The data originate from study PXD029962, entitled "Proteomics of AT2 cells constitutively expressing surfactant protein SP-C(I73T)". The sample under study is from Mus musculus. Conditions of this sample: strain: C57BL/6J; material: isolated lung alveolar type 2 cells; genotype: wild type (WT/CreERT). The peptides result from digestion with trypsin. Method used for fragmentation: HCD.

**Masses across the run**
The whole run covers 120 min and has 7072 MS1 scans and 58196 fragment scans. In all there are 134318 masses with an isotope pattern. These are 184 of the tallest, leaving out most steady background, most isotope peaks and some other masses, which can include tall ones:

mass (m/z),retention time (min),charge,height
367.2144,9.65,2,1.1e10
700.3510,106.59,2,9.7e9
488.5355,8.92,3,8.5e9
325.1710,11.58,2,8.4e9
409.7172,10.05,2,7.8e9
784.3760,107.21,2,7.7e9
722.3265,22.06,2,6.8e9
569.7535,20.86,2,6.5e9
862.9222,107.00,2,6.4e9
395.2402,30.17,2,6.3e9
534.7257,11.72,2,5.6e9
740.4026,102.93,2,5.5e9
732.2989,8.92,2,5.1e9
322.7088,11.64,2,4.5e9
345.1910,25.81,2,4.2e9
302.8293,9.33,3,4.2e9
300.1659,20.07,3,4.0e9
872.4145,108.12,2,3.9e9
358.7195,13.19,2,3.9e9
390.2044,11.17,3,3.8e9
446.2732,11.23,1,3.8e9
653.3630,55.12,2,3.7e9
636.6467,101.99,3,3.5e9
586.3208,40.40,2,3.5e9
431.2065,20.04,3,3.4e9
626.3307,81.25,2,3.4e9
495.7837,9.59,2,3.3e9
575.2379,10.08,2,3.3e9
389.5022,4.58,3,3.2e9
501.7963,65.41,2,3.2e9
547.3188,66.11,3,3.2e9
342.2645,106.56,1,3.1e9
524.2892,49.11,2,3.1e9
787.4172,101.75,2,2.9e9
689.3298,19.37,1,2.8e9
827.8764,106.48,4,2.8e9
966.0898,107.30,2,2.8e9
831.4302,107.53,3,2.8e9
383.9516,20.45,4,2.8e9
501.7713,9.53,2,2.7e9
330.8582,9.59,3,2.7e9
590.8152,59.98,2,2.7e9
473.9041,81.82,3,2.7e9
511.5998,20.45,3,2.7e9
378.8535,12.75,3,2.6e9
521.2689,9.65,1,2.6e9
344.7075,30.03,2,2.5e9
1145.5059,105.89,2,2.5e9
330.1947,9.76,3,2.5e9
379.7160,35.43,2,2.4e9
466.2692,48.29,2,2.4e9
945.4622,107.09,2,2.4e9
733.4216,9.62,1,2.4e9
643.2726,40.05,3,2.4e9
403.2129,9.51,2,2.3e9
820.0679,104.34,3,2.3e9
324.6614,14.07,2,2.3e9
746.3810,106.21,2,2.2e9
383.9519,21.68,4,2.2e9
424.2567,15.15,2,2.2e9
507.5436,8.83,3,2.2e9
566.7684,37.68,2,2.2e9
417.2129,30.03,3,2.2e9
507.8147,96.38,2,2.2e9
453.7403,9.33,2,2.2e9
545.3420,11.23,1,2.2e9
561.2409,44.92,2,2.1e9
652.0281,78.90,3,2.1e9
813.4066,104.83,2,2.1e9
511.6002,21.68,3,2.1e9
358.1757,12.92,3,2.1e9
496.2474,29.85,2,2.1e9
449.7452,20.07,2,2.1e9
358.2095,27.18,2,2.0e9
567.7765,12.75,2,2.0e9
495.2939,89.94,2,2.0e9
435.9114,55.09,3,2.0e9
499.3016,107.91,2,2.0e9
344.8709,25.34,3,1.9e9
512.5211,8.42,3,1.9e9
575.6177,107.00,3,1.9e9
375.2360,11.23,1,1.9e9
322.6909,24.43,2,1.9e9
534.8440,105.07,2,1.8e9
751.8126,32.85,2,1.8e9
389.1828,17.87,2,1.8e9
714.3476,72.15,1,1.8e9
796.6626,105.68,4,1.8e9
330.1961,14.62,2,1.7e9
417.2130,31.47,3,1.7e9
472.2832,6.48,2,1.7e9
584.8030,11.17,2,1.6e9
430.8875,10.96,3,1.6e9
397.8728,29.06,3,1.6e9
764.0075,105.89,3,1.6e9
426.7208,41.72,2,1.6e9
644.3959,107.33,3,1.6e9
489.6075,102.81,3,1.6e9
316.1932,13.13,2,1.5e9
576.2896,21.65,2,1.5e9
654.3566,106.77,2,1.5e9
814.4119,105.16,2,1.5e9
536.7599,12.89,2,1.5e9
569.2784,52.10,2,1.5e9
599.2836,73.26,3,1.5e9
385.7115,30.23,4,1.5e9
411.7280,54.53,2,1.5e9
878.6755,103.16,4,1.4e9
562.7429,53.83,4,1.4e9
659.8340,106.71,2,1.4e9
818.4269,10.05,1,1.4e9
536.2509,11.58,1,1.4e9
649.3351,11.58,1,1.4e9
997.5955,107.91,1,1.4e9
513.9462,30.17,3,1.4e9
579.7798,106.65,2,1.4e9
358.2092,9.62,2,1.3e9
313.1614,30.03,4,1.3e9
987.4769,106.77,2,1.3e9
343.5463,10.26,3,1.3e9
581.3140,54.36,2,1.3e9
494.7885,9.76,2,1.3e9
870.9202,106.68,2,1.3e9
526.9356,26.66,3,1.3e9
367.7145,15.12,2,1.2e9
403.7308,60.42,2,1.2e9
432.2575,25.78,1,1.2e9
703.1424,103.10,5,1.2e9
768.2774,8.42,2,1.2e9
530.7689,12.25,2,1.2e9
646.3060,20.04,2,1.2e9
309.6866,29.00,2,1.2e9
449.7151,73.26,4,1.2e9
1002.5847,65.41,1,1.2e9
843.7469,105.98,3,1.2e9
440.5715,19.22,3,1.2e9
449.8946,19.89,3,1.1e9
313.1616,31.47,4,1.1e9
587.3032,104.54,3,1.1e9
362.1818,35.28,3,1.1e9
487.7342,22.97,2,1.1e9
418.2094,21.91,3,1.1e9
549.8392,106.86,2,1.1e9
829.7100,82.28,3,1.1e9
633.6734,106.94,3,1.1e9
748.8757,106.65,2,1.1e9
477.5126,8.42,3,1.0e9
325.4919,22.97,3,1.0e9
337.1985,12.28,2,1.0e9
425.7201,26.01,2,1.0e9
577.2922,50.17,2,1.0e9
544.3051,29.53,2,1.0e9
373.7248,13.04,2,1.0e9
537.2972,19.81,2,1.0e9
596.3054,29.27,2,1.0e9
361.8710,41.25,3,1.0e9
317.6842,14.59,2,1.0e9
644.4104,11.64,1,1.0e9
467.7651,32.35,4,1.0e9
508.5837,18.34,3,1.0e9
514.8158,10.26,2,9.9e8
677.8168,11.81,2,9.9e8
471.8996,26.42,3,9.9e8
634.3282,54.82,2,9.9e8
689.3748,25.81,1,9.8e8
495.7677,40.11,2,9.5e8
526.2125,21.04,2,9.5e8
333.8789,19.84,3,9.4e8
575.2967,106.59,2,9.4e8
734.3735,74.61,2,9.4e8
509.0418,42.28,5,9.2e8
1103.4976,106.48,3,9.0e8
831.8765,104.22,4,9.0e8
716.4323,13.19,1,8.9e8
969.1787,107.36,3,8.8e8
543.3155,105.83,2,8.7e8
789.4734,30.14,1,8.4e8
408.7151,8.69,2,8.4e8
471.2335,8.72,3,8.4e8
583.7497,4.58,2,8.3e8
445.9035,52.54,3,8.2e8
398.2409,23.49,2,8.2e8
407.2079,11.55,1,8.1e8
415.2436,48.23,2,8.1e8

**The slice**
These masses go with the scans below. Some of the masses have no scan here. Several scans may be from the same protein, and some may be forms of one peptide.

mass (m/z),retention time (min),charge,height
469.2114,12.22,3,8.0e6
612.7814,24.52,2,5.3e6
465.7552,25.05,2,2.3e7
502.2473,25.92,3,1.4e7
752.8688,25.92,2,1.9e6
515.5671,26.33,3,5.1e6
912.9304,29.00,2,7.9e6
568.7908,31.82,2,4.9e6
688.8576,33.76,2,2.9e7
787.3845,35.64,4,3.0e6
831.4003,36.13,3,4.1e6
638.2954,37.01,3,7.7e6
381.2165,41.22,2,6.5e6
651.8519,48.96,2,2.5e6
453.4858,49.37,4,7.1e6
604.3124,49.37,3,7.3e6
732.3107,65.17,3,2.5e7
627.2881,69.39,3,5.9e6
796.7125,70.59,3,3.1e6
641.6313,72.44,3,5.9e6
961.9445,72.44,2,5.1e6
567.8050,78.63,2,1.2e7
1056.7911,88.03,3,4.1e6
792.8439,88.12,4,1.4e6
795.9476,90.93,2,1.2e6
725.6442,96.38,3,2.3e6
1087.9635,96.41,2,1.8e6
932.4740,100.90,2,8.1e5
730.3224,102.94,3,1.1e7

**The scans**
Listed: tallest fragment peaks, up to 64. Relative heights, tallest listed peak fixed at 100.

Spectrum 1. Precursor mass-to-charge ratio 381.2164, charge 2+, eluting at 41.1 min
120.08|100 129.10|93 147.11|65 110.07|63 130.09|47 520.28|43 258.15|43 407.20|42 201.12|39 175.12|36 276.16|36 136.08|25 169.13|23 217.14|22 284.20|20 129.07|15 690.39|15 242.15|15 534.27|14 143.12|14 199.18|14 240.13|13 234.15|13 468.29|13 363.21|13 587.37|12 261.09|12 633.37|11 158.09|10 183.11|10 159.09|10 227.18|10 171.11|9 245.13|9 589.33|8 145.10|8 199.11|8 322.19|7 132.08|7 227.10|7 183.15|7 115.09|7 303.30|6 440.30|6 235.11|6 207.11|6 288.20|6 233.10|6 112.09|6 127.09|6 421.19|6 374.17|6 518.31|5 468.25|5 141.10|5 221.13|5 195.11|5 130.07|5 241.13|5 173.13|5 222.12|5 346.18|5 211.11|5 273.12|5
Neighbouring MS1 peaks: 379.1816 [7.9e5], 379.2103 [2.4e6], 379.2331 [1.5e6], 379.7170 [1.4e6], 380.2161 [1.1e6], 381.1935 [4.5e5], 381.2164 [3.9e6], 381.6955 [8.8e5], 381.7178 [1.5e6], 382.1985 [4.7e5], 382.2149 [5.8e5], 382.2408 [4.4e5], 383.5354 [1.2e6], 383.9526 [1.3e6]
Rank 1: AGLLMEK
Match confidence: very strong
From: Mucin-2 (Muc5b, E9Q5I3)
Annotated peaks: y1 147.11 | y2 276.16 | y3 407.20 | y4 520.28 | y5 633.37 | y6 690.39 | b2 129.07 | b3 242.15 | y1-H2O 129.10 | y1-NH3 130.09 | y2-H2O 258.15 | int(GLL) 284.20 | int(LME) 374.17

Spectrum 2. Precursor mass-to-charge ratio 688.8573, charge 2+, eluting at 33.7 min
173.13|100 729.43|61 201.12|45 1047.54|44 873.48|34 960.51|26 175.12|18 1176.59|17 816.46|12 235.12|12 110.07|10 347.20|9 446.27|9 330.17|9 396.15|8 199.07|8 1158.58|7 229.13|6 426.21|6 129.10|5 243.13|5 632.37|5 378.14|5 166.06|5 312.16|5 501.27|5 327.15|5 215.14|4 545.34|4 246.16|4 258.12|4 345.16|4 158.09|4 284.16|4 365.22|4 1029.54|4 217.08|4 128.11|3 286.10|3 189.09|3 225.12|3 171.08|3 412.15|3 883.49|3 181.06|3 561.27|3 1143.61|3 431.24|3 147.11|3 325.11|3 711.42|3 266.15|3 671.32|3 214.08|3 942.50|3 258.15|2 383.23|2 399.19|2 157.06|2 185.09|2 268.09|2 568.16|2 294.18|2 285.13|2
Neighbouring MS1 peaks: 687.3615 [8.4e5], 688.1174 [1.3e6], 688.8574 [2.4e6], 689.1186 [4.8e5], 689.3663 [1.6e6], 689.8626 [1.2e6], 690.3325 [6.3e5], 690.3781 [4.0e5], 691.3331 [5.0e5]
Rank 1: SLESSGSPSVVTAR
Match confidence: very strong
From: Mucin-2 (Muc5b, E9Q5I3)
Annotated peaks: y1 175.12 | y2 246.16 | y3 347.20 | y4 446.27 | y5 545.34 | y6 632.37 | y7 729.43 | y7++ 365.22 | y8 816.46 | y9 873.48 | y10 960.51 | y11 1047.54 | y12 1176.59 | b2 201.12 | b3 330.17 | y1-NH3 158.09 | y2-NH3 229.13 | y7-H2O 711.42 | y10-H2O 942.50 | y11-H2O 1029.54 | y12-H2O 1158.58 | b3-H2O 312.16 | b4-H2O 399.19 | a2 173.13 | int(SP) 185.09 | int(ES-CO) 189.09 | int(ES-H2O) 199.07 | int(LE-CO) 215.14 | int(ES) 217.08 | int(LE-H2O) 225.12 | int(LE) 243.13 | int(PSV-H2O) 266.15 | int(PSV) 284.16 | int(PSVV) 383.23

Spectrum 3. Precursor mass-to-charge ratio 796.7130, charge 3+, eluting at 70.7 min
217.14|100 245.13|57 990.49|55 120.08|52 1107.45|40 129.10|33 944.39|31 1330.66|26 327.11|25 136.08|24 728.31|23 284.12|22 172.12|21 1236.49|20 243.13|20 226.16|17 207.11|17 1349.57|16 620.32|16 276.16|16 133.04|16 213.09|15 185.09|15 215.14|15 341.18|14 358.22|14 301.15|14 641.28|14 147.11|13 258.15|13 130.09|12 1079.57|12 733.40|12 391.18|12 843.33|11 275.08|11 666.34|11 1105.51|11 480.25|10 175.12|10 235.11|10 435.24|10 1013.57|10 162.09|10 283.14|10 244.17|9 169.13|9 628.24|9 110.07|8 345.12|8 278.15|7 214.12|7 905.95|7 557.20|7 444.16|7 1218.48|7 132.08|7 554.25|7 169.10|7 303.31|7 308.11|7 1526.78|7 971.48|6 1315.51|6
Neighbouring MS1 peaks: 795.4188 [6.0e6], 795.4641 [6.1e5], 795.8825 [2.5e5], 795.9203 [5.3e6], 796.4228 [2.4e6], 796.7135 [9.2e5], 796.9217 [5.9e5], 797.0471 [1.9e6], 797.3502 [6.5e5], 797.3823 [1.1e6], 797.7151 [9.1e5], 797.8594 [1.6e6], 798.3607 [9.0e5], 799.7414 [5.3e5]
Rank 1: FSPSC[+57.0215]PDAPVPKDPC[+57.0215]IANPYR
Match confidence: strong
From: Mucin-2 (Muc5b, E9Q5I3)
Annotated peaks: y1 175.12 | y3 435.24 | y5 620.32 | y6 733.40 | y8 990.49 | y9 1105.51 | y11 1330.66 | y13 1526.78 | b2 235.11 | a2 207.11 | int(ANP) 283.14 | int(PDA) 284.12 | int(PSC[+57.0215]-H2O) 327.11 | int(PKD) 341.18 | int(PSC[+57.0215]) 345.12 | int(C[+57.0215]PDA) 444.16 | int(PDAPV) 480.25 | int(PSC[+57.0215]PD) 557.20 | int(PSC[+57.0215]PDA) 628.24 | Imm-F 120.08 | Imm-C(cam) 133.04 | Imm-Y 136.08
Likely co-fragmented peptide: MLLEYTDSSYDEK, charge 2, m/z 797.36; its peaks: y1 147.11 | b2 245.13 | y2 276.16 | b3 358.22 | y3 391.18 | y4 554.25 | y5 641.28 | y6 728.31 | y7 843.33 | y8 944.39 | y9 1107.45 | y10 1236.49 | y11 1349.57

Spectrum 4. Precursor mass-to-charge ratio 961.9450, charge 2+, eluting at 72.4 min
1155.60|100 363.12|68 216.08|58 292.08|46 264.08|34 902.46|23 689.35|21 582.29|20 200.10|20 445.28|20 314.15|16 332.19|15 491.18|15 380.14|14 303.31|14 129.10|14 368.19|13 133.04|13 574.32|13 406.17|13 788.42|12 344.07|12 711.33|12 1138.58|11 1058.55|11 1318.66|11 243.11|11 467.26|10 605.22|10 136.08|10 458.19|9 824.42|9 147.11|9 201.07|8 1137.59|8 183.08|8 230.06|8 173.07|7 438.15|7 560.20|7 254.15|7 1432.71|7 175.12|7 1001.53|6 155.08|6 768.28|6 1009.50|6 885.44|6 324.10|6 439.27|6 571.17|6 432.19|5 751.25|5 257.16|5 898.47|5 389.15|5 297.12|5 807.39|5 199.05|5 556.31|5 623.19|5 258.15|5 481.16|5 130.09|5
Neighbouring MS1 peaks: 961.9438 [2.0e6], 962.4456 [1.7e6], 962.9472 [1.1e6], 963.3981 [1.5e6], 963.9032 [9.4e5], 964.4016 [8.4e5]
Rank 1: C[+57.0215]MAQNYPGVNVDELGQK
Match confidence: very strong
From: Mucin-2 (Muc5b, E9Q5I3)
Annotated peaks: y1 147.11 | y3 332.19 | y4 445.28 | y5 574.32 | y6 689.35 | y7 788.42 | y8 902.46 | y9 1001.53 | y10 1058.55 | y11 1155.60 | y12 1318.66 | y13 1432.71 | b2 292.08 | b3 363.12 | b4 491.18 | b5 605.22 | b6 768.28 | y1-H2O 129.10 | y1-NH3 130.09 | y2-H2O 257.16 | y2-NH3 258.15 | y5-H2O 556.31 | y8-NH3 885.44 | y11-H2O 1137.59 | y11-NH3 1138.58 | b6-NH3 751.25 | a1 133.04 | a2 264.08 | int(PG) 155.08 | int(AQ) 200.10 | int(QN) 243.11 | int(PGV) 254.15 | int(AQN) 314.15 | int(PGVN) 368.19 | int(QNY) 406.17 | int(NYPG) 432.19 | int(NVDE) 458.19 | int(PGVNV) 467.26 | int(PGVNVD) 582.29 | Imm-Y 136.08

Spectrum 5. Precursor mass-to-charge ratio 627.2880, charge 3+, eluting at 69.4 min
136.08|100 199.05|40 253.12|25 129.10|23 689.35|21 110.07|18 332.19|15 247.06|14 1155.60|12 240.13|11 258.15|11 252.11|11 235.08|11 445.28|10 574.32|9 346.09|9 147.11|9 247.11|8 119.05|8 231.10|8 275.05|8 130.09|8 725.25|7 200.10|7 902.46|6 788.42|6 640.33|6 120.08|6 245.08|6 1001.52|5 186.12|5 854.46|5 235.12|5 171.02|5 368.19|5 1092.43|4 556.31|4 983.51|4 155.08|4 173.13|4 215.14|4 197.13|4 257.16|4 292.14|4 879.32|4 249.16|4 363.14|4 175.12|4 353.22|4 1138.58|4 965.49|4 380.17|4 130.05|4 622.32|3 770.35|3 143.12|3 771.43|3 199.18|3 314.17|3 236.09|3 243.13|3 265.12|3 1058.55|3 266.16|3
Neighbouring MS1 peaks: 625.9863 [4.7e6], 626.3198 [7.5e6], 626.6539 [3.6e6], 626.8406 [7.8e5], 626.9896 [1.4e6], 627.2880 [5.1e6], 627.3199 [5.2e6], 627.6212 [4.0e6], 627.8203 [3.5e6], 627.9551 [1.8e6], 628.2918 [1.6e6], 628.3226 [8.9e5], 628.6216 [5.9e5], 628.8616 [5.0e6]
Rank 1: C[+39.9949]MAQNHPGVNVDELGQK
Match confidence: moderate
From: Mucin-2 (Muc5b, E9Q5I3), if the peptide is right
Annotated peaks: y1 147.11 | y3 332.19 | y4 445.28 | y5 574.32 | y6 689.35 | y7 788.42 | y8 902.46 | y9 1001.52 | y10 1058.55 | y11 1155.60 | b2 275.05 | b3 346.09 | b6 725.25 | b8 879.32 | b10 1092.43 | y1-H2O 129.10 | y1-NH3 130.09 | y2-H2O 257.16 | y2-NH3 258.15 | y5-H2O 556.31 | y9-H2O 983.51 | y11-NH3 1138.58 | a2 247.06 | int(HPG) 292.14 | int(PGVN) 368.19 | int(QNH) 380.17 | Imm-H 110.07

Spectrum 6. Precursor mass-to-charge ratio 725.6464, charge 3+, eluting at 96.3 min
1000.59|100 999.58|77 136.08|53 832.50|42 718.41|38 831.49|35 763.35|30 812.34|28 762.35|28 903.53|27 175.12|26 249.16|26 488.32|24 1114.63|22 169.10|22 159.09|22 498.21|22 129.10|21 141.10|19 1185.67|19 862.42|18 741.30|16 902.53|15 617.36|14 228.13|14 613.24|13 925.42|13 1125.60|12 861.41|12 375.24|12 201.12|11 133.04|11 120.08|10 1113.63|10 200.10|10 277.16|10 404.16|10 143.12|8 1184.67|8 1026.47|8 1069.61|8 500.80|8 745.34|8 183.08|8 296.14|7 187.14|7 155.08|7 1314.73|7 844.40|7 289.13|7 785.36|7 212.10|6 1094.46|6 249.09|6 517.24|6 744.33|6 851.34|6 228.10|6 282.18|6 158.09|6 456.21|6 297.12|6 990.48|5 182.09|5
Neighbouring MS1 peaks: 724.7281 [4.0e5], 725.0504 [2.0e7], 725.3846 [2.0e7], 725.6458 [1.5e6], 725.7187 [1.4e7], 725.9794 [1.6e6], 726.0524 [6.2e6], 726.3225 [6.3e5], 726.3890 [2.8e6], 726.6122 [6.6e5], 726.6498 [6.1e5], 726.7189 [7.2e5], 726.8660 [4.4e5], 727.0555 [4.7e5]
Rank 1: YIFEGSC[+57.0215]EYTLAQDYC[+57.0215]R
Match confidence: very strong
From: Mucin-2 (Muc5b, E9Q5I3)
Annotated peaks: y1 175.12 | y3 498.21 | y4 613.24 | y5 741.30 | y6 812.34 | y7 925.42 | y8 1026.47 | b2 277.16 | y1-NH3 158.09 | a2 249.16 | Imm-F 120.08 | Imm-C(cam) 133.04 | Imm-Y 136.08

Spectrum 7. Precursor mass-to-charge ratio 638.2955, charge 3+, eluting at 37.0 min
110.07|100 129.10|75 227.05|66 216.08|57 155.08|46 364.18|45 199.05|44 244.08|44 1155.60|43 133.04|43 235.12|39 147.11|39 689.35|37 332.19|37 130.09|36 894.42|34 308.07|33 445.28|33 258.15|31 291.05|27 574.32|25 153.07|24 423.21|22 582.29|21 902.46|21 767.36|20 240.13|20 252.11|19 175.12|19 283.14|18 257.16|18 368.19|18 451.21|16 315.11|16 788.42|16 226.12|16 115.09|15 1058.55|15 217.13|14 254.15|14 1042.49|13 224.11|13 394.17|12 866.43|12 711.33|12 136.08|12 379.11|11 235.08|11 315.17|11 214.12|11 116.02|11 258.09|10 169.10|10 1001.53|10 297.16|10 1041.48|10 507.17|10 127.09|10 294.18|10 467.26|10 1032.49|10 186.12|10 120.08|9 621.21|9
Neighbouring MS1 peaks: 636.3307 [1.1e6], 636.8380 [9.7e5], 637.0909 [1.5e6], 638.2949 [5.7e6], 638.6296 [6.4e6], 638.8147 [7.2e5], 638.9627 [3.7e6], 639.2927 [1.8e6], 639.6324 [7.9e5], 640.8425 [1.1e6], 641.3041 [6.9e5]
Rank 1: C[+57.0215]M[+15.9949]AQNHPGVNVDELGQK
Match confidence: very strong
From: Mucin-2 (Muc5b, E9Q5I3)
Annotated peaks: y1 147.11 | y3 332.19 | y4 445.28 | y5 574.32 | y6 689.35 | y7 788.42 | y8 902.46 | y9 1001.53 | y10 1058.55 | y11 1155.60 | b2 308.07 | b3 379.11 | b4 507.17 | b5 621.21 | y1-H2O 129.10 | y1-NH3 130.09 | y2-H2O 257.16 | y2-NH3 258.15 | y3-NH3 315.17 | b2-CH4SO 244.08 | b3-CH4SO 315.11 | a1 133.04 | int(PGV) 254.15 | int(PGVN) 368.19 | int(AQNH) 451.21 | int(PGVNV) 467.26 | int(PGVNVD) 582.29 | Imm-H 110.07

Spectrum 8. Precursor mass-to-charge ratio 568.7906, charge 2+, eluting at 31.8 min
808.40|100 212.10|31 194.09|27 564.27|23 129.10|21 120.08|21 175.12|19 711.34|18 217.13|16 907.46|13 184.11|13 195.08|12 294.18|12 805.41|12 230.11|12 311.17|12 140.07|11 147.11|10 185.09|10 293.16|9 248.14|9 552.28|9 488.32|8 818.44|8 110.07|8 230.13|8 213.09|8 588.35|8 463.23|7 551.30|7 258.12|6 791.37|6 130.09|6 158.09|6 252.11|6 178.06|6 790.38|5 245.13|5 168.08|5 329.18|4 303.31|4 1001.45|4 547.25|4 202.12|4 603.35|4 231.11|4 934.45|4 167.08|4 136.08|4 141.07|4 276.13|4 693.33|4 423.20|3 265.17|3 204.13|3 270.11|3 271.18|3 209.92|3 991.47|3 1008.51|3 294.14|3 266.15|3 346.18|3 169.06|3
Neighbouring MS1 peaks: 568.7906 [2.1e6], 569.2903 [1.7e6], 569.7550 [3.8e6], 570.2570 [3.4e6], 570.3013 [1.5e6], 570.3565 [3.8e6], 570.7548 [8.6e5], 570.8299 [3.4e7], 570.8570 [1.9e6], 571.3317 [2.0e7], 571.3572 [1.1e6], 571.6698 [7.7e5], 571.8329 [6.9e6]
Rank 1: QTVPFTSNSR
Match confidence: very strong
From: Mucin-2 (Muc5b, E9Q5I3)
Annotated peaks: y1 175.12 | y4 463.23 | y5 564.27 | y6 711.34 | y7 808.40 | y8 907.46 | y9 1008.51 | b2 230.11 | b3 329.18 | y1-NH3 158.09 | y5-NH3 547.25 | y6-H2O 693.33 | y7-H2O 790.38 | y7-NH3 791.37 | b2-H2O 212.10 | b2-NH3 213.09 | b3-H2O 311.17 | a2 202.12 | int(PF-CO) 217.13 | int(PF) 245.13 | int(PFT) 346.18 | Imm-F 120.08

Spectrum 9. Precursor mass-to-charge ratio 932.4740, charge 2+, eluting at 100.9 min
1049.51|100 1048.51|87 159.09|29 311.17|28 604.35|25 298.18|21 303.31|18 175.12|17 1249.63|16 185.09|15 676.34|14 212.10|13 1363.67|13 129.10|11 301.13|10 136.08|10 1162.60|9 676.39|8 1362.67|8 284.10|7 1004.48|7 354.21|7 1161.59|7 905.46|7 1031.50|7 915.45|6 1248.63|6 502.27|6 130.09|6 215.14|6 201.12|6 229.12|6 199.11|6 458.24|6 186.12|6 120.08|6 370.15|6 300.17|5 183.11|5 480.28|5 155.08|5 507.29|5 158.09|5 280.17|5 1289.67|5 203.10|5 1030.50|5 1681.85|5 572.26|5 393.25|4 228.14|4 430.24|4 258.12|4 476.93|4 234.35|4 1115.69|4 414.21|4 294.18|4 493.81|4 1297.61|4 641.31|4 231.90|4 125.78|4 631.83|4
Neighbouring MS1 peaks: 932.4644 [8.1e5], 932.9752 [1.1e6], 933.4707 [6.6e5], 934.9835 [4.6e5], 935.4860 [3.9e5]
Rank 1: TTLWNSLPSSTPTMATR
Match confidence: strong
From: Mucin-2 (Muc5b, E9Q5I3)
Annotated peaks: y1 175.12 | y6 676.34 | y10 1048.51 | y11 1161.59 | y12 1248.63 | y13 1362.67 | b2 203.10 | b4 502.27 | y1-NH3 158.09 | y10-H2O 1030.50 | b2-H2O 185.09 | b3-H2O 298.18 | int(LWN) 414.21 | Imm-W 159.09 | y10 M+1 1049.51 | y11 M+1 1162.60 | y13 M+1 1363.67

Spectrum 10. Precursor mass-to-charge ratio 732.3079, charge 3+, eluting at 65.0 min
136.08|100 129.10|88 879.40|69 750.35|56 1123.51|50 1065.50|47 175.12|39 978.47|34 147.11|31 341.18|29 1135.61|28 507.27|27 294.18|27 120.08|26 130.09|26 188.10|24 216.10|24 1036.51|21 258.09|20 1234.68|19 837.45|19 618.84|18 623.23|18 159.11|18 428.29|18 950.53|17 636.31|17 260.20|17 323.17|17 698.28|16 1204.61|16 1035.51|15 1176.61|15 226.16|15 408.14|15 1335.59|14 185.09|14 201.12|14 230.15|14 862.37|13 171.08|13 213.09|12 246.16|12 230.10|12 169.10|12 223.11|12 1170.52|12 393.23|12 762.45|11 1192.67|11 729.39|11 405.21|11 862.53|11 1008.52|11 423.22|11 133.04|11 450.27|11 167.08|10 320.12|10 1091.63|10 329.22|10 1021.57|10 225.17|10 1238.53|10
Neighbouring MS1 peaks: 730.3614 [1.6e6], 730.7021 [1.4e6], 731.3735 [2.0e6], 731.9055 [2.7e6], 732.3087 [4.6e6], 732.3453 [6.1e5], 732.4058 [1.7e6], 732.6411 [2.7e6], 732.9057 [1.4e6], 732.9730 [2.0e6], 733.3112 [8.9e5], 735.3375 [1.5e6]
Rank 1: NTYEDPC[+57.0215]SYSVENENFAR
Match confidence: very strong
From: Mucin-2 (Muc5b, E9Q5I3)
Annotated peaks: y1 175.12 | y2 246.16 | y3 393.23 | y4 507.27 | y5 636.31 | y6 750.35 | y7 879.40 | y8 978.47 | y9 1065.50 | b2 216.10 | b5 623.23 | y7-NH3 862.37 | a2 188.10 | int(YED) 408.14 | Imm-F 120.08 | Imm-C(cam) 133.04 | Imm-Y 136.08

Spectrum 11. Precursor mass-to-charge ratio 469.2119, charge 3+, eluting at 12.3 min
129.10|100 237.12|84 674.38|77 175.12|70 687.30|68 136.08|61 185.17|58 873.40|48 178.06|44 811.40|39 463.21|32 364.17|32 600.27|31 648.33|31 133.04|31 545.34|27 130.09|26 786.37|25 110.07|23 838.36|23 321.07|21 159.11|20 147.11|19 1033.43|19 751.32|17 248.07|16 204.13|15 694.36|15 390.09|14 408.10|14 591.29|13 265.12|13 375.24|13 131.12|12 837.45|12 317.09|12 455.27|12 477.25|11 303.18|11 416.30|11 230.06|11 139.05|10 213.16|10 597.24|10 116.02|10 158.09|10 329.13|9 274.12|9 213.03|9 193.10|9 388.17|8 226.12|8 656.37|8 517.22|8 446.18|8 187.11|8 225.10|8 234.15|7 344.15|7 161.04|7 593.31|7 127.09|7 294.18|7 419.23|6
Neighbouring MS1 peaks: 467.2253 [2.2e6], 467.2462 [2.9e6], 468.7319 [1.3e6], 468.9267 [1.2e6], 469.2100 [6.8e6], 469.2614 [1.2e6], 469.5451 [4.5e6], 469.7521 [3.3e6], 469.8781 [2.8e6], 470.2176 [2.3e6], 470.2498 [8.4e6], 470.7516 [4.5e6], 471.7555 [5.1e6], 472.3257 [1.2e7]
Rank 1: VLC[+57.0215]C[+57.0215]SVSHC[+57.0215]QR
Match confidence: very strong
From: Mucin-2 (Muc5b, E9Q5I3)
Annotated peaks: y1 175.12 | y2 303.18 | y3 463.21 | y4 600.27 | y5 687.30 | y5++ 344.15 | y6 786.37 | y7 873.40 | y8 1033.43 | y8++ 517.22 | y9++ 597.24 | b2 213.16 | y1-NH3 158.09 | y3-NH3 446.18 | a2 185.17 | int(C[+57.0215]C[+57.0215]S-H2O) 390.09 | int(C[+57.0215]C[+57.0215]S) 408.10 | Imm-H 110.07 | Imm-C(cam) 133.04

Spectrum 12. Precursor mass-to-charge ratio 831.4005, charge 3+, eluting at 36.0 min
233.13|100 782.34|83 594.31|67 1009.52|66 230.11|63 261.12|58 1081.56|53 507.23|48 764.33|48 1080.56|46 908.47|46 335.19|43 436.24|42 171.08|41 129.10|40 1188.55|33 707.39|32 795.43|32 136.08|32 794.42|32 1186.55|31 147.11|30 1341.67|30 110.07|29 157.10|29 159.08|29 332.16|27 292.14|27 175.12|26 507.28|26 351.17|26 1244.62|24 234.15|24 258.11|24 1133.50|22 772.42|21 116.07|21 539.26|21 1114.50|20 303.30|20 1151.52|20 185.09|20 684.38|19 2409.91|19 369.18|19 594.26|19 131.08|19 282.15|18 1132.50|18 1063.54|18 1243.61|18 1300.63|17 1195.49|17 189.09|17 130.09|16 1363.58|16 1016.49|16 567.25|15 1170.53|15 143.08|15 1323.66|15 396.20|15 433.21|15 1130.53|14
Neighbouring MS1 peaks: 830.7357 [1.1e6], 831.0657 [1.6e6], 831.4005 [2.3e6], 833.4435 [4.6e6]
Rank 1: STSPGHSQPPSSPYATNSLSATTSK picked at isotope +2
Match confidence: very strong
From: Mucin-2 (Muc5b, E9Q5I3)
Annotated peaks: y1 147.11 | y2 234.15 | y3 335.19 | y4 436.24 | y5 507.28 | y6 594.31 | y7 707.39 | y8 794.42 | y9 908.47 | y10 1009.52 | y11 1080.56 | y12 1243.61 | b2 189.09 | b6 567.25 | b8 782.34 | y1-H2O 129.10 | y1-NH3 130.09 | b2-H2O 171.08 | b3-H2O 258.11 | b8-H2O 764.33 | b12-H2O 1132.50 | a6 539.26 | int(SA-CO) 131.08 | int(SP-CO) 157.10 | int(SA) 159.08 | int(SP) 185.09 | int(PY-CO) 233.13 | int(PY) 261.12 | int(PPS) 282.15 | int(PGH) 292.14 | int(PYA) 332.16 | int(PPSS) 369.18 | int(PYAT) 433.21 | int(PGHSQ) 507.23 | Imm-H 110.07 | Imm-Y 136.08 | y8 M+1 795.43 | y11 M+1 1081.56 | b12-H2O M+1 1133.50 | y12 M+1 1244.62

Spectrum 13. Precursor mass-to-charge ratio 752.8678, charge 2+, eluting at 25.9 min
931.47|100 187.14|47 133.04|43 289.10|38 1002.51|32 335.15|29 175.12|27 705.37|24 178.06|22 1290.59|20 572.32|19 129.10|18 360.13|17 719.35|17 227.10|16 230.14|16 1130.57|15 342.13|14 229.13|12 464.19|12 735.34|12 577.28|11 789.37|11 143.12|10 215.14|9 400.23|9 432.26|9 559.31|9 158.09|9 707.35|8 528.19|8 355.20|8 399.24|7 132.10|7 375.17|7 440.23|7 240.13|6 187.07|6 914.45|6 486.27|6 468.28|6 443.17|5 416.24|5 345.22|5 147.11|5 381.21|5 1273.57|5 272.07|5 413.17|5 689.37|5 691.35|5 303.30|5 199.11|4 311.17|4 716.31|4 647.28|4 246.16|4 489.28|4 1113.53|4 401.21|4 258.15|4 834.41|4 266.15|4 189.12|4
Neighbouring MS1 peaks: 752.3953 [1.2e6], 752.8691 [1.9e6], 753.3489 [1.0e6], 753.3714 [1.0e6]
Rank 1: TLC[+57.0215]QAPEKIEC[+57.0215]R
Match confidence: very strong
From: Mucin-2 (Muc5b, E9Q5I3)
Annotated peaks: y1 175.12 | y2 335.15 | y3 464.19 | y4 577.28 | y5 705.37 | y6 834.41 | y7 931.47 | y8 1002.51 | y9 1130.57 | y10 1290.59 | b2 215.14 | b3 375.17 | y1-NH3 158.09 | y7-NH3 914.45 | y9-NH3 1113.53 | y10-NH3 1273.57 | a2 187.14 | int(PE-CO) 199.11 | int(PE) 227.10 | int(EK-H2O) 240.13 | int(EK) 258.15 | int(C[+57.0215]Q) 289.10 | int(PEK) 355.20 | int(C[+57.0215]QA) 360.13 | int(PEKI) 468.28 | Imm-C(cam) 133.04

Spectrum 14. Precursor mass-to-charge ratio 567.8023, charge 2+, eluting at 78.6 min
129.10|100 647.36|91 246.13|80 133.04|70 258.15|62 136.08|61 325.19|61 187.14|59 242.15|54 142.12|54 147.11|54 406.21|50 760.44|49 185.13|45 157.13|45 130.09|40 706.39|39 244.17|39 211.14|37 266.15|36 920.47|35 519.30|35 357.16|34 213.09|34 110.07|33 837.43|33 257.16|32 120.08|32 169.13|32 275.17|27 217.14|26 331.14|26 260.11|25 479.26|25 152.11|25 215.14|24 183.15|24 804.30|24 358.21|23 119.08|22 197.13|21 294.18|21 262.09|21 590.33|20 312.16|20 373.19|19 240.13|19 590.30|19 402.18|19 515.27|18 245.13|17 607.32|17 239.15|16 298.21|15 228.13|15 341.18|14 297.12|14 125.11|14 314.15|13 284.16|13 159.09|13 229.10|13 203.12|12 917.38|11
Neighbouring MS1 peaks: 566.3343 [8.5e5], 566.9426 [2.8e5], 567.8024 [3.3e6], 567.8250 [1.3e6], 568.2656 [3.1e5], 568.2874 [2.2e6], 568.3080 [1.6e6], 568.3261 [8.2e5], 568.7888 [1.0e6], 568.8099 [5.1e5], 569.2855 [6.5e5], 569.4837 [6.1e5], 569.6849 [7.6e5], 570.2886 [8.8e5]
Rank 1: LTC[+57.0215]LGALMQK
Match confidence: strong
From: Mucin-2 (Muc5b, E9Q5I3)
Annotated peaks: y1 147.11 | y2 275.17 | y3 406.21 | y4 519.30 | y5 590.33 | y6 647.36 | y7 760.44 | y8 920.47 | b2 215.14 | y1-H2O 129.10 | y1-NH3 130.09 | y2-H2O 257.16 | y2-NH3 258.15 | b2-H2O 197.13 | b3-H2O 357.16 | a2 187.14 | int(LGA) 242.15 | int(C[+57.0215]LG) 331.14 | int(LMQ) 373.19 | int(C[+57.0215]LGA) 402.18 | Imm-C(cam) 133.04
Likely co-fragmented peptide: LAIMVQGQFK, charge 2, m/z 567.82; its peaks: b2 185.13 | y2 294.18 | b3 298.21 | y4 479.26 | y5 607.32 | y6 706.39 | y7 837.43

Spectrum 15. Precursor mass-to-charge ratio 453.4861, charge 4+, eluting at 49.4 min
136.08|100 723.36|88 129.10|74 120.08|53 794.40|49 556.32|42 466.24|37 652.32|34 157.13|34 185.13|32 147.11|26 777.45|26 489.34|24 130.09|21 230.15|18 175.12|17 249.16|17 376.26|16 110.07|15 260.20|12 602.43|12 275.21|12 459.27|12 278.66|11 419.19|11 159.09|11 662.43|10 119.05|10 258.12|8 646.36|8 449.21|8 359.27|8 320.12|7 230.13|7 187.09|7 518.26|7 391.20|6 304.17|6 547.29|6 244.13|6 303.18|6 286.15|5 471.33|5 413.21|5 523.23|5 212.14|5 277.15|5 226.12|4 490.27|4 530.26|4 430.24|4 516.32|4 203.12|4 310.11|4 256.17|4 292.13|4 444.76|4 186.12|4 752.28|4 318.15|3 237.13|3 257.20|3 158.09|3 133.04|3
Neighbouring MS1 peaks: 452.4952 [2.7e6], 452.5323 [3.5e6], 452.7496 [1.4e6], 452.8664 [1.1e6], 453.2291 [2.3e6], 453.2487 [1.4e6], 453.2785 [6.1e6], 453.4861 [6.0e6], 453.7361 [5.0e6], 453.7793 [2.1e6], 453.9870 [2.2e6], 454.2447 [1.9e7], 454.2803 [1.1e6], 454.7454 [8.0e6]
Rank 1: LYNVHGDC[+57.0215]SYILTKK
Match confidence: very strong
From: Mucin-2 (Muc5b, E9Q5I3)
Annotated peaks: y1 147.11 | y2 275.21 | y3 376.26 | y4 489.34 | y5 602.43 | b2 277.15 | b3 391.20 | b4 490.27 | y1-H2O 129.10 | y1-NH3 130.09 | y2-H2O 257.20 | y4-H2O 471.33 | y11-H2O++ 652.32 | a2 249.16 | int(HGD) 310.11 | Imm-H 110.07 | Imm-C(cam) 133.04 | Imm-Y 136.08

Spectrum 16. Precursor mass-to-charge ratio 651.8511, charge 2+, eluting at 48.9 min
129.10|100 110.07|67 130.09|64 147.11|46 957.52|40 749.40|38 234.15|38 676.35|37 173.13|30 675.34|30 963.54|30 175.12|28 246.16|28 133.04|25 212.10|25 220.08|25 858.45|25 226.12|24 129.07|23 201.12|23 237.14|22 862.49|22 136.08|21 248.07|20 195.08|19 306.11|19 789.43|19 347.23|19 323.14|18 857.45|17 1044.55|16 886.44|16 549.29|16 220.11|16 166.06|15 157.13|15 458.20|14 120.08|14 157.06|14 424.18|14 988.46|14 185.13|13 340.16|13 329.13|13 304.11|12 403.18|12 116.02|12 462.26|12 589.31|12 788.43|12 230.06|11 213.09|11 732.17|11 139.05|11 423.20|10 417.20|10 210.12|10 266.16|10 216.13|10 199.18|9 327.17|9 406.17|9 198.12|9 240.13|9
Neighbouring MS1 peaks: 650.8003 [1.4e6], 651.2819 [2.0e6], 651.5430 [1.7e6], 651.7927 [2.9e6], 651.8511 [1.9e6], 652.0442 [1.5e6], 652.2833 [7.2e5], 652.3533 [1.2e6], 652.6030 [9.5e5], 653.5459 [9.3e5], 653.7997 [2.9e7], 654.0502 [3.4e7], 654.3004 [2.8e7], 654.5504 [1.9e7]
Rank 1: NPQTLVTSDISK
Match confidence: very strong
From: Mucin-2 (Muc5b, E9Q5I3)
Annotated peaks: y1 147.11 | y2 234.15 | y3 347.23 | y4 462.26 | y5 549.29 | y7 749.40 | y8 862.49 | y9 963.54 | b2 212.10 | b3 340.16 | y1-H2O 129.10 | y1-NH3 130.09 | y2-H2O 216.13 | b2-NH3 195.08 | b3-NH3 323.14 | b4-H2O 423.20 | b4-NH3 424.18 | int(TSD) 304.11 | int(PQT) 327.17 | int(VTSD) 403.18 | int(TSDI) 417.20

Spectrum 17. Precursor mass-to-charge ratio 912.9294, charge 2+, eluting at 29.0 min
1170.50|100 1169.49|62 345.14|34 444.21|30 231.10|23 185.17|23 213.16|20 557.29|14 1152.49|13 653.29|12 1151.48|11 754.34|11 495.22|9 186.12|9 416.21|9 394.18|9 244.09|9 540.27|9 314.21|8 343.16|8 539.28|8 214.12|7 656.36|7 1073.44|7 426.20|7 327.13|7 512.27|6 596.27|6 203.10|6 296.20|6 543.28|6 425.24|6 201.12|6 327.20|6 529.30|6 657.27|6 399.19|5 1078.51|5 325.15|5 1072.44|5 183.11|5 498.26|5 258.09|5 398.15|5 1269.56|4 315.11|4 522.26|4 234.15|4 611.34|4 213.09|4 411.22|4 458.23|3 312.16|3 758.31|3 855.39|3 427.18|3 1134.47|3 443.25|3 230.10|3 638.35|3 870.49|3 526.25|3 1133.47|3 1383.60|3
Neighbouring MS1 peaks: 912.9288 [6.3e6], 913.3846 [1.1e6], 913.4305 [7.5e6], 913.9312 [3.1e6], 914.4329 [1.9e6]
Rank 1: IVTENVPC[+57.0215]GTTGTTC[+57.0215]SK
Match confidence: very strong
From: Mucin-2 (Muc5b, E9Q5I3)
Annotated peaks: y2 234.15 | y3 394.18 | y4 495.22 | y5 596.27 | y6 653.29 | y7 754.34 | y8 855.39 | y10 1072.44 | y11 1169.49 | b2 213.16 | b3 314.21 | b4 443.25 | b5 557.29 | b6 656.36 | y11-H2O 1151.48 | b3-H2O 296.20 | b4-H2O 425.24 | b5-H2O 539.28 | b5-NH3 540.27 | b6-H2O 638.35 | a2 185.17 | a5 529.30 | int(PC[+57.0215]G) 315.11 | int(ENV-H2O) 325.15 | int(TEN-H2O) 327.13 | int(ENV) 343.16 | int(TEN) 345.14 | int(VTEN) 444.21 | y11-H2O M+1 1152.49

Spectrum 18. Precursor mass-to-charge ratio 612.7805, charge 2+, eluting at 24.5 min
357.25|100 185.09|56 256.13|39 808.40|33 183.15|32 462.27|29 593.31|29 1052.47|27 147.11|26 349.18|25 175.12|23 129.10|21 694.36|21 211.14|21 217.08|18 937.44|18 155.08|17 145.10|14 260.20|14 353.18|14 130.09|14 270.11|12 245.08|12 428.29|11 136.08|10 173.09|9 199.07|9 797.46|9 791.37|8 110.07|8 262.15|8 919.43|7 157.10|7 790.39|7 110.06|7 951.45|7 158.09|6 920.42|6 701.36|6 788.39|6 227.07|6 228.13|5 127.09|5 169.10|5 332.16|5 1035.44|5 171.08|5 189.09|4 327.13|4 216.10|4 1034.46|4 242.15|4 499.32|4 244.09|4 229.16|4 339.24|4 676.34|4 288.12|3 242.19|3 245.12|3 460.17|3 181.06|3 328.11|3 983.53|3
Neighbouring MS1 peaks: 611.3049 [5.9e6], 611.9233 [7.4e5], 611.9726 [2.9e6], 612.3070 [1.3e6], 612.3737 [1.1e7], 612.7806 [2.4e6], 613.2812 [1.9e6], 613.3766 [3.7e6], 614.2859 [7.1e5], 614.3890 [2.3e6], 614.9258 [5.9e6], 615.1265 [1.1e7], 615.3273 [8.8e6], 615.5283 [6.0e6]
Rank 1: ATDENTMLSSR
Match confidence: very strong
From: Mucin-2 (Muc5b, E9Q5I3)
Annotated peaks: y1 175.12 | y2 262.15 | y3 349.18 | y4 462.27 | y5 593.31 | y6 694.36 | y7 808.40 | y8 937.44 | y9 1052.47 | b2 173.09 | b3 288.12 | y1-NH3 158.09 | y2-NH3 245.12 | y3-NH3 332.16 | y6-H2O 676.34 | y7-H2O 790.39 | y7-NH3 791.37 | y8-H2O 919.43 | y8-NH3 920.42 | y9-H2O 1034.46 | y9-NH3 1035.44 | b2-H2O 155.08 | b3-H2O 270.11 | a2 145.10 | int(TDEN) 460.17

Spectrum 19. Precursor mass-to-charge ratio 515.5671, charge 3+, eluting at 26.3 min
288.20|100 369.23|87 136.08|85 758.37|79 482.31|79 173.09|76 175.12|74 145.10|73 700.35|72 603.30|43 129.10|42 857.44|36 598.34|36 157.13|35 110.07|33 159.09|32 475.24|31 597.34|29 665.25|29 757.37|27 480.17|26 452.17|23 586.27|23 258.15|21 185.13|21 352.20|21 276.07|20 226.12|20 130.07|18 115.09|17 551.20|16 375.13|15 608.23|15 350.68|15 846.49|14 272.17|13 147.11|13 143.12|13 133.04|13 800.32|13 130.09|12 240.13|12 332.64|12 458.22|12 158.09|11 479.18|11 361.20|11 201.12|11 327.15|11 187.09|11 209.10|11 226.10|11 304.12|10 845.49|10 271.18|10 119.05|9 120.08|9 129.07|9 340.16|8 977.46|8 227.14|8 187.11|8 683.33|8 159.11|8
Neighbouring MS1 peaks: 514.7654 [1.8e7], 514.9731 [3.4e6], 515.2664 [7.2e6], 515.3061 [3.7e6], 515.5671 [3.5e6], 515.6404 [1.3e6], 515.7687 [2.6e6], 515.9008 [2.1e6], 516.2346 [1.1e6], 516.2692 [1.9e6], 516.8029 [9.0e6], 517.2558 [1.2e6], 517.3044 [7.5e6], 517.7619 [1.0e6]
Rank 1: QC[+57.0215]AHAGGYPQNWR
Match confidence: very strong
From: Mucin-2 (Muc5b, E9Q5I3)
Annotated peaks: y1 175.12 | y2 361.20 | y3 475.24 | y4 603.30 | y5 700.35 | y5++ 350.68 | y8 977.46 | y1-NH3 158.09 | y3-NH3 458.22 | y4-NH3 586.27 | y5-NH3 683.33 | b4-H2O 479.18 | b4-NH3 480.17 | b5-NH3 551.20 | b6-NH3 608.23 | b6-H2O++ 304.12 | b7-NH3 665.25 | b7-H2O++ 332.64 | int(PQN) 340.16 | Imm-H 110.07 | Imm-C(cam) 133.04 | Imm-Y 136.08 | Imm-W 159.09
Likely co-fragmented peptide: TAVC[+57.0215]DIPPR, charge 2, m/z 514.77; its peaks: b2 173.09 | y2 272.17 | y3 369.23 | y4 482.31 | y5 597.34 | y6 757.37

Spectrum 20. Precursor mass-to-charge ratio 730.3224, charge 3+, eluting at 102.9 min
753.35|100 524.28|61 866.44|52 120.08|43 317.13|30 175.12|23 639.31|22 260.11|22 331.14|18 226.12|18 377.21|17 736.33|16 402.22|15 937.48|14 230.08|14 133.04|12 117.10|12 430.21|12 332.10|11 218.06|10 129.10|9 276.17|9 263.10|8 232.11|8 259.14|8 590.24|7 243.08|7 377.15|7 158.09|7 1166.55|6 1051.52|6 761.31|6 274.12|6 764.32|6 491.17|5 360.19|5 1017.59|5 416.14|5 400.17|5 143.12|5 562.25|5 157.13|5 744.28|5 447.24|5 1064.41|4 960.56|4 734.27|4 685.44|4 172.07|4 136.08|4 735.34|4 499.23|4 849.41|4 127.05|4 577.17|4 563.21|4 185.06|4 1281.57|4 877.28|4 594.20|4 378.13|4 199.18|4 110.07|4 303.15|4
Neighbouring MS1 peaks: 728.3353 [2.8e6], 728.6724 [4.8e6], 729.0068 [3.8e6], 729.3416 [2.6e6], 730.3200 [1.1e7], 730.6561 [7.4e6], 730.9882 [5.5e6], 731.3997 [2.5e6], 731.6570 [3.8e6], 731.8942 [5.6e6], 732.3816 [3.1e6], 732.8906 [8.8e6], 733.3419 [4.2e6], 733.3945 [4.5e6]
Rank 1: VC[+57.0215]GLC[+57.0215]GNFDDNAINDFTTR
Match confidence: very strong
From: Mucin-2 (Muc5b, E9Q5I3)
Annotated peaks: y1 175.12 | y2 276.17 | y3 377.21 | y4 524.28 | y5 639.31 | y6 753.35 | y7 866.44 | y8 937.48 | y9 1051.52 | y10 1166.55 | y11 1281.57 | b2 260.11 | b3 317.13 | b4 430.21 | b5 590.24 | b7 761.31 | y1-NH3 158.09 | y2-NH3 259.14 | y3-NH3 360.19 | y6-H2O 735.34 | y6-NH3 736.33 | y7-NH3 849.41 | b7-NH3 744.28 | a2 232.11 | a4 402.22 | a5 562.25 | int(GN) 172.07 | int(C[+57.0215]G) 218.06 | int(DN) 230.08 | int(FD) 263.10 | int(C[+57.0215]GL) 331.14 | int(C[+57.0215]GN) 332.10 | int(NFD) 377.15 | int(FDD) 378.13 | int(DDNA) 416.14 | int(C[+57.0215]GLC[+57.0215]) 491.17 | Imm-F 120.08 | Imm-C(cam) 133.04

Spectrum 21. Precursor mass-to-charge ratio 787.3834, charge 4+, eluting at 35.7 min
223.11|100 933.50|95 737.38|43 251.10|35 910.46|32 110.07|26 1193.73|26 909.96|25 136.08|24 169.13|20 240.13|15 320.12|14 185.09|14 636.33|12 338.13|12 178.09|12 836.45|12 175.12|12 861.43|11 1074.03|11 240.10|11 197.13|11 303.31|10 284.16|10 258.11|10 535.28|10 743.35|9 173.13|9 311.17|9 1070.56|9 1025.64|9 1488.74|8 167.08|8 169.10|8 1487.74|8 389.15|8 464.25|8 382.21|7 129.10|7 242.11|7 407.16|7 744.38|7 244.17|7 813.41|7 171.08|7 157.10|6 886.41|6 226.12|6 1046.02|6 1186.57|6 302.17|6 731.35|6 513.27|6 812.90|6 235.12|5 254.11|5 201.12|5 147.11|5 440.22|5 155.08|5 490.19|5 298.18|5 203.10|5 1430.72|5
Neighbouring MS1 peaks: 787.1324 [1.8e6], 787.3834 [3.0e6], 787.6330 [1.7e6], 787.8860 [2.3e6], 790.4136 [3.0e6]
Rank 1: SYSSTSLTTAGPSSPPHGGTTTHPVTTASTTR picked at isotope +1
Match confidence: very strong
From: Mucin-2 (Muc5b, E9Q5I3)
Annotated peaks: y1 175.12 | y4 464.25 | y5 535.28 | y6 636.33 | y7 737.38 | y8 836.45 | y9 933.50 | y10 1070.56 | y14 1430.72 | y15 1487.74 | y15++ 744.38 | y16++ 812.90 | y17++ 861.43 | y18++ 909.96 | y22++ 1074.03 | b2 251.10 | b3 338.13 | b3-H2O 320.12 | b4-H2O 407.16 | a2 223.11 | int(GP) 155.08 | int(PS-CO) 157.10 | int(PS-H2O) 167.08 | int(PV-CO) 169.13 | int(SL-CO) 173.13 | int(PS) 185.09 | int(PV) 197.13 | int(SL) 201.12 | int(TT) 203.10 | int(AGP) 226.12 | int(PH) 235.12 | int(GPS) 242.11 | int(TSL-H2O) 284.16 | int(PVT) 298.18 | int(TSL) 302.17 | Imm-H 110.07 | Imm-Y 136.08 | y16++ M+1 813.41 | y18++ M+1 910.46 | y15 M+1 1488.74

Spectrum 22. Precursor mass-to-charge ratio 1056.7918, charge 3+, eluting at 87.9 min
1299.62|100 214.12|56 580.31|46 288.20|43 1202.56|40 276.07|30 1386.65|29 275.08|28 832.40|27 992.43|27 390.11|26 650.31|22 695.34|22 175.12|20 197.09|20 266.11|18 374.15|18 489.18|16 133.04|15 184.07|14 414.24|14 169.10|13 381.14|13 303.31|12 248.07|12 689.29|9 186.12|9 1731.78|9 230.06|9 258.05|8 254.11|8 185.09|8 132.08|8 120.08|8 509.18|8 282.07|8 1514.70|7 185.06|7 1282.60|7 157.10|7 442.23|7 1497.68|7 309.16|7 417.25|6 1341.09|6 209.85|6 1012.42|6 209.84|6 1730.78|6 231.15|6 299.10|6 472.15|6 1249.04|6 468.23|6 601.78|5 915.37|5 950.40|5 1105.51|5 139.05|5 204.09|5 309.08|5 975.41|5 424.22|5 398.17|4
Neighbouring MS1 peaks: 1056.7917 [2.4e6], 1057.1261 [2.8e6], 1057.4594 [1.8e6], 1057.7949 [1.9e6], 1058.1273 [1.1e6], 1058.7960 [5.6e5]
Rank 1: VNC[+57.0215]DPSSGLSC[+57.0215]FNSEQSPPLC[+57.0215]HDYELR
Match confidence: very strong
From: Mucin-2 (Muc5b, E9Q5I3)
Annotated peaks: y1 175.12 | y2 288.20 | y3 417.25 | y4 580.31 | y5 695.34 | y6 832.40 | y7 992.43 | y8 1105.51 | y9 1202.56 | y9++ 601.78 | y10 1299.62 | y10++ 650.31 | y11 1386.65 | y12 1514.70 | y14 1730.78 | b2 214.12 | b3 374.15 | b4 489.18 | y10-NH3 1282.60 | y12-NH3 1497.68 | b2-NH3 197.09 | b4-NH3 472.15 | a2 186.12 | int(PS-CO) 157.10 | int(PS) 185.09 | int(SC[+57.0215]-H2O) 230.06 | int(SC[+57.0215]) 248.07 | int(NC[+57.0215]) 275.08 | int(C[+57.0215]D) 276.07 | int(NC[+57.0215]D) 390.11 | int(PSSGL) 442.23 | int(PPLC[+57.0215]) 468.23 | int(SC[+57.0215]FN) 509.18 | Imm-F 120.08 | Imm-C(cam) 133.04 | y14 M+1 1731.78

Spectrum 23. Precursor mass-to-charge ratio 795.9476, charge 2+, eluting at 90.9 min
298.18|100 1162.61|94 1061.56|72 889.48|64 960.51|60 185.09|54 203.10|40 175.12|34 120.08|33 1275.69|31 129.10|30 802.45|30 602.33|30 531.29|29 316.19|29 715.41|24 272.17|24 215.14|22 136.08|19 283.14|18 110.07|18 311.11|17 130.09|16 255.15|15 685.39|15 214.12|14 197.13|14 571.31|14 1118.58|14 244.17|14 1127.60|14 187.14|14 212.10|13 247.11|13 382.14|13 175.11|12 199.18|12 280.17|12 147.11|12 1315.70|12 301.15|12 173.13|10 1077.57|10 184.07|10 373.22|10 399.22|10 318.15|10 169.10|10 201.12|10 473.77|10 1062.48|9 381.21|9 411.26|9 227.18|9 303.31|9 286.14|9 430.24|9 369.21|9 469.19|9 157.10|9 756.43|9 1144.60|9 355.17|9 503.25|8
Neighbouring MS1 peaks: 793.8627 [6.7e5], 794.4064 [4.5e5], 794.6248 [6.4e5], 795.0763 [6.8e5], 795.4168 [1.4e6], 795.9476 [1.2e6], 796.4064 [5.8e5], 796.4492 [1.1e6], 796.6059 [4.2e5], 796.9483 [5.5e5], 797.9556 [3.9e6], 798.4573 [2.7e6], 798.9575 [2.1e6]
Rank 1: TTILTTASSLATGTPR
Match confidence: strong
From: Mucin-2 (Muc5b, E9Q5I3)
Annotated peaks: y1 175.12 | y2 272.17 | y3 373.22 | y4 430.24 | y5 531.29 | y6 602.33 | y7 715.41 | y8 802.45 | y9 889.48 | y10 960.51 | y11 1061.56 | y12 1162.61 | y13 1275.69 | b2 203.10 | b3 316.19 | y2-NH3 255.15 | y12-H2O 1144.60 | b2-H2O 185.09 | b3-H2O 298.18 | b4-H2O 411.26 | a2 175.11 | int(SL-CO) 173.13 | int(TI-CO) 187.14 | int(TI-H2O) 197.13 | int(IL-CO) 199.18 | int(SL) 201.12 | int(TI) 215.14 | int(IL) 227.18

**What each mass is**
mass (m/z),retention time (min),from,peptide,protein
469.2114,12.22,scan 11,VLC[+57.0215]C[+57.0215]SVSHC[+57.0215]QR,Muc5b
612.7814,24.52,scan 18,ATDENTMLSSR,Muc5b
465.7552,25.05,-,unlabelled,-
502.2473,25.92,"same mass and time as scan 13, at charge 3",TLC[+57.0215]QAPEKIEC[+57.0215]R,Muc5b
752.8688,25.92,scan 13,TLC[+57.0215]QAPEKIEC[+57.0215]R,Muc5b
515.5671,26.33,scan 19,QC[+57.0215]AHAGGYPQNWR,Muc5b
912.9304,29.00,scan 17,IVTENVPC[+57.0215]GTTGTTC[+57.0215]SK,Muc5b
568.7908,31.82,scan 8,QTVPFTSNSR,Muc5b
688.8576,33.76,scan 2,SLESSGSPSVVTAR,Muc5b
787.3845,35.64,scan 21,SYSSTSLTTAGPSSPPHGGTTTHPVTTASTTR picked at isotope +1,Muc5b
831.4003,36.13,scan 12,STSPGHSQPPSSPYATNSLSATTSK picked at isotope +2,Muc5b
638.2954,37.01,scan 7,C[+57.0215]M[+15.9949]AQNHPGVNVDELGQK,Muc5b
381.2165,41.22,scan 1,AGLLMEK,Muc5b
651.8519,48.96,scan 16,NPQTLVTSDISK,Muc5b
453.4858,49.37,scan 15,LYNVHGDC[+57.0215]SYILTKK,Muc5b
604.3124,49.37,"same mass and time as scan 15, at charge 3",LYNVHGDC[+57.0215]SYILTKK,Muc5b
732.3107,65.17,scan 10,NTYEDPC[+57.0215]SYSVENENFAR,Muc5b
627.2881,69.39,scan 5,C[+39.9949]MAQNHPGVNVDELGQK (uncertain),"Muc5b, if the peptide is right"
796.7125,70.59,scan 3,FSPSC[+57.0215]PDAPVPKDPC[+57.0215]IANPYR,Muc5b
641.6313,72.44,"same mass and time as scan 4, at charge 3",C[+57.0215]MAQNYPGVNVDELGQK,Muc5b
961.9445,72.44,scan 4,C[+57.0215]MAQNYPGVNVDELGQK,Muc5b
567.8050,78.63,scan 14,LTC[+57.0215]LGALMQK,Muc5b
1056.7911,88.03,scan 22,VNC[+57.0215]DPSSGLSC[+57.0215]FNSEQSPPLC[+57.0215]HDYELR,Muc5b
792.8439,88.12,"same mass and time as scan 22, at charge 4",VNC[+57.0215]DPSSGLSC[+57.0215]FNSEQSPPLC[+57.0215]HDYELR,Muc5b
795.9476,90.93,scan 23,TTILTTASSLATGTPR,Muc5b
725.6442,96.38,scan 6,YIFEGSC[+57.0215]EYTLAQDYC[+57.0215]R,Muc5b
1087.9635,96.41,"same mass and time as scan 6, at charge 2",YIFEGSC[+57.0215]EYTLAQDYC[+57.0215]R,Muc5b
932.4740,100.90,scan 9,TTLWNSLPSSTPTMATR,Muc5b
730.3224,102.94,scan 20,VC[+57.0215]GLC[+57.0215]GNFDDNAINDFTTR,Muc5b

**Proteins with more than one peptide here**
- Scans 1, 2, 3, 4, 6, 7, 8, 9, 10, 11, 12, 13, 14, 15, 16, 17, 18, 19, 20, 21, 22 and 23: 22 peptides of Mucin-2 (Muc5b, E9Q5I3). These scans cover residues 166-172, 312-324, 444-458, 606-623, 785-794, 915-931, 942-958, 1028-1046, 1063-1083, 1403-1429, 1493-1502, 1527-1537, 1615-1631, 1750-1763, 2060-2084, 2585-2595, 2641-2656, 2906-2922, 2935-2946, 2973-3004, 3107-3123 and 3655-3666 of its 4800 residues. Scan 5 may belong here too.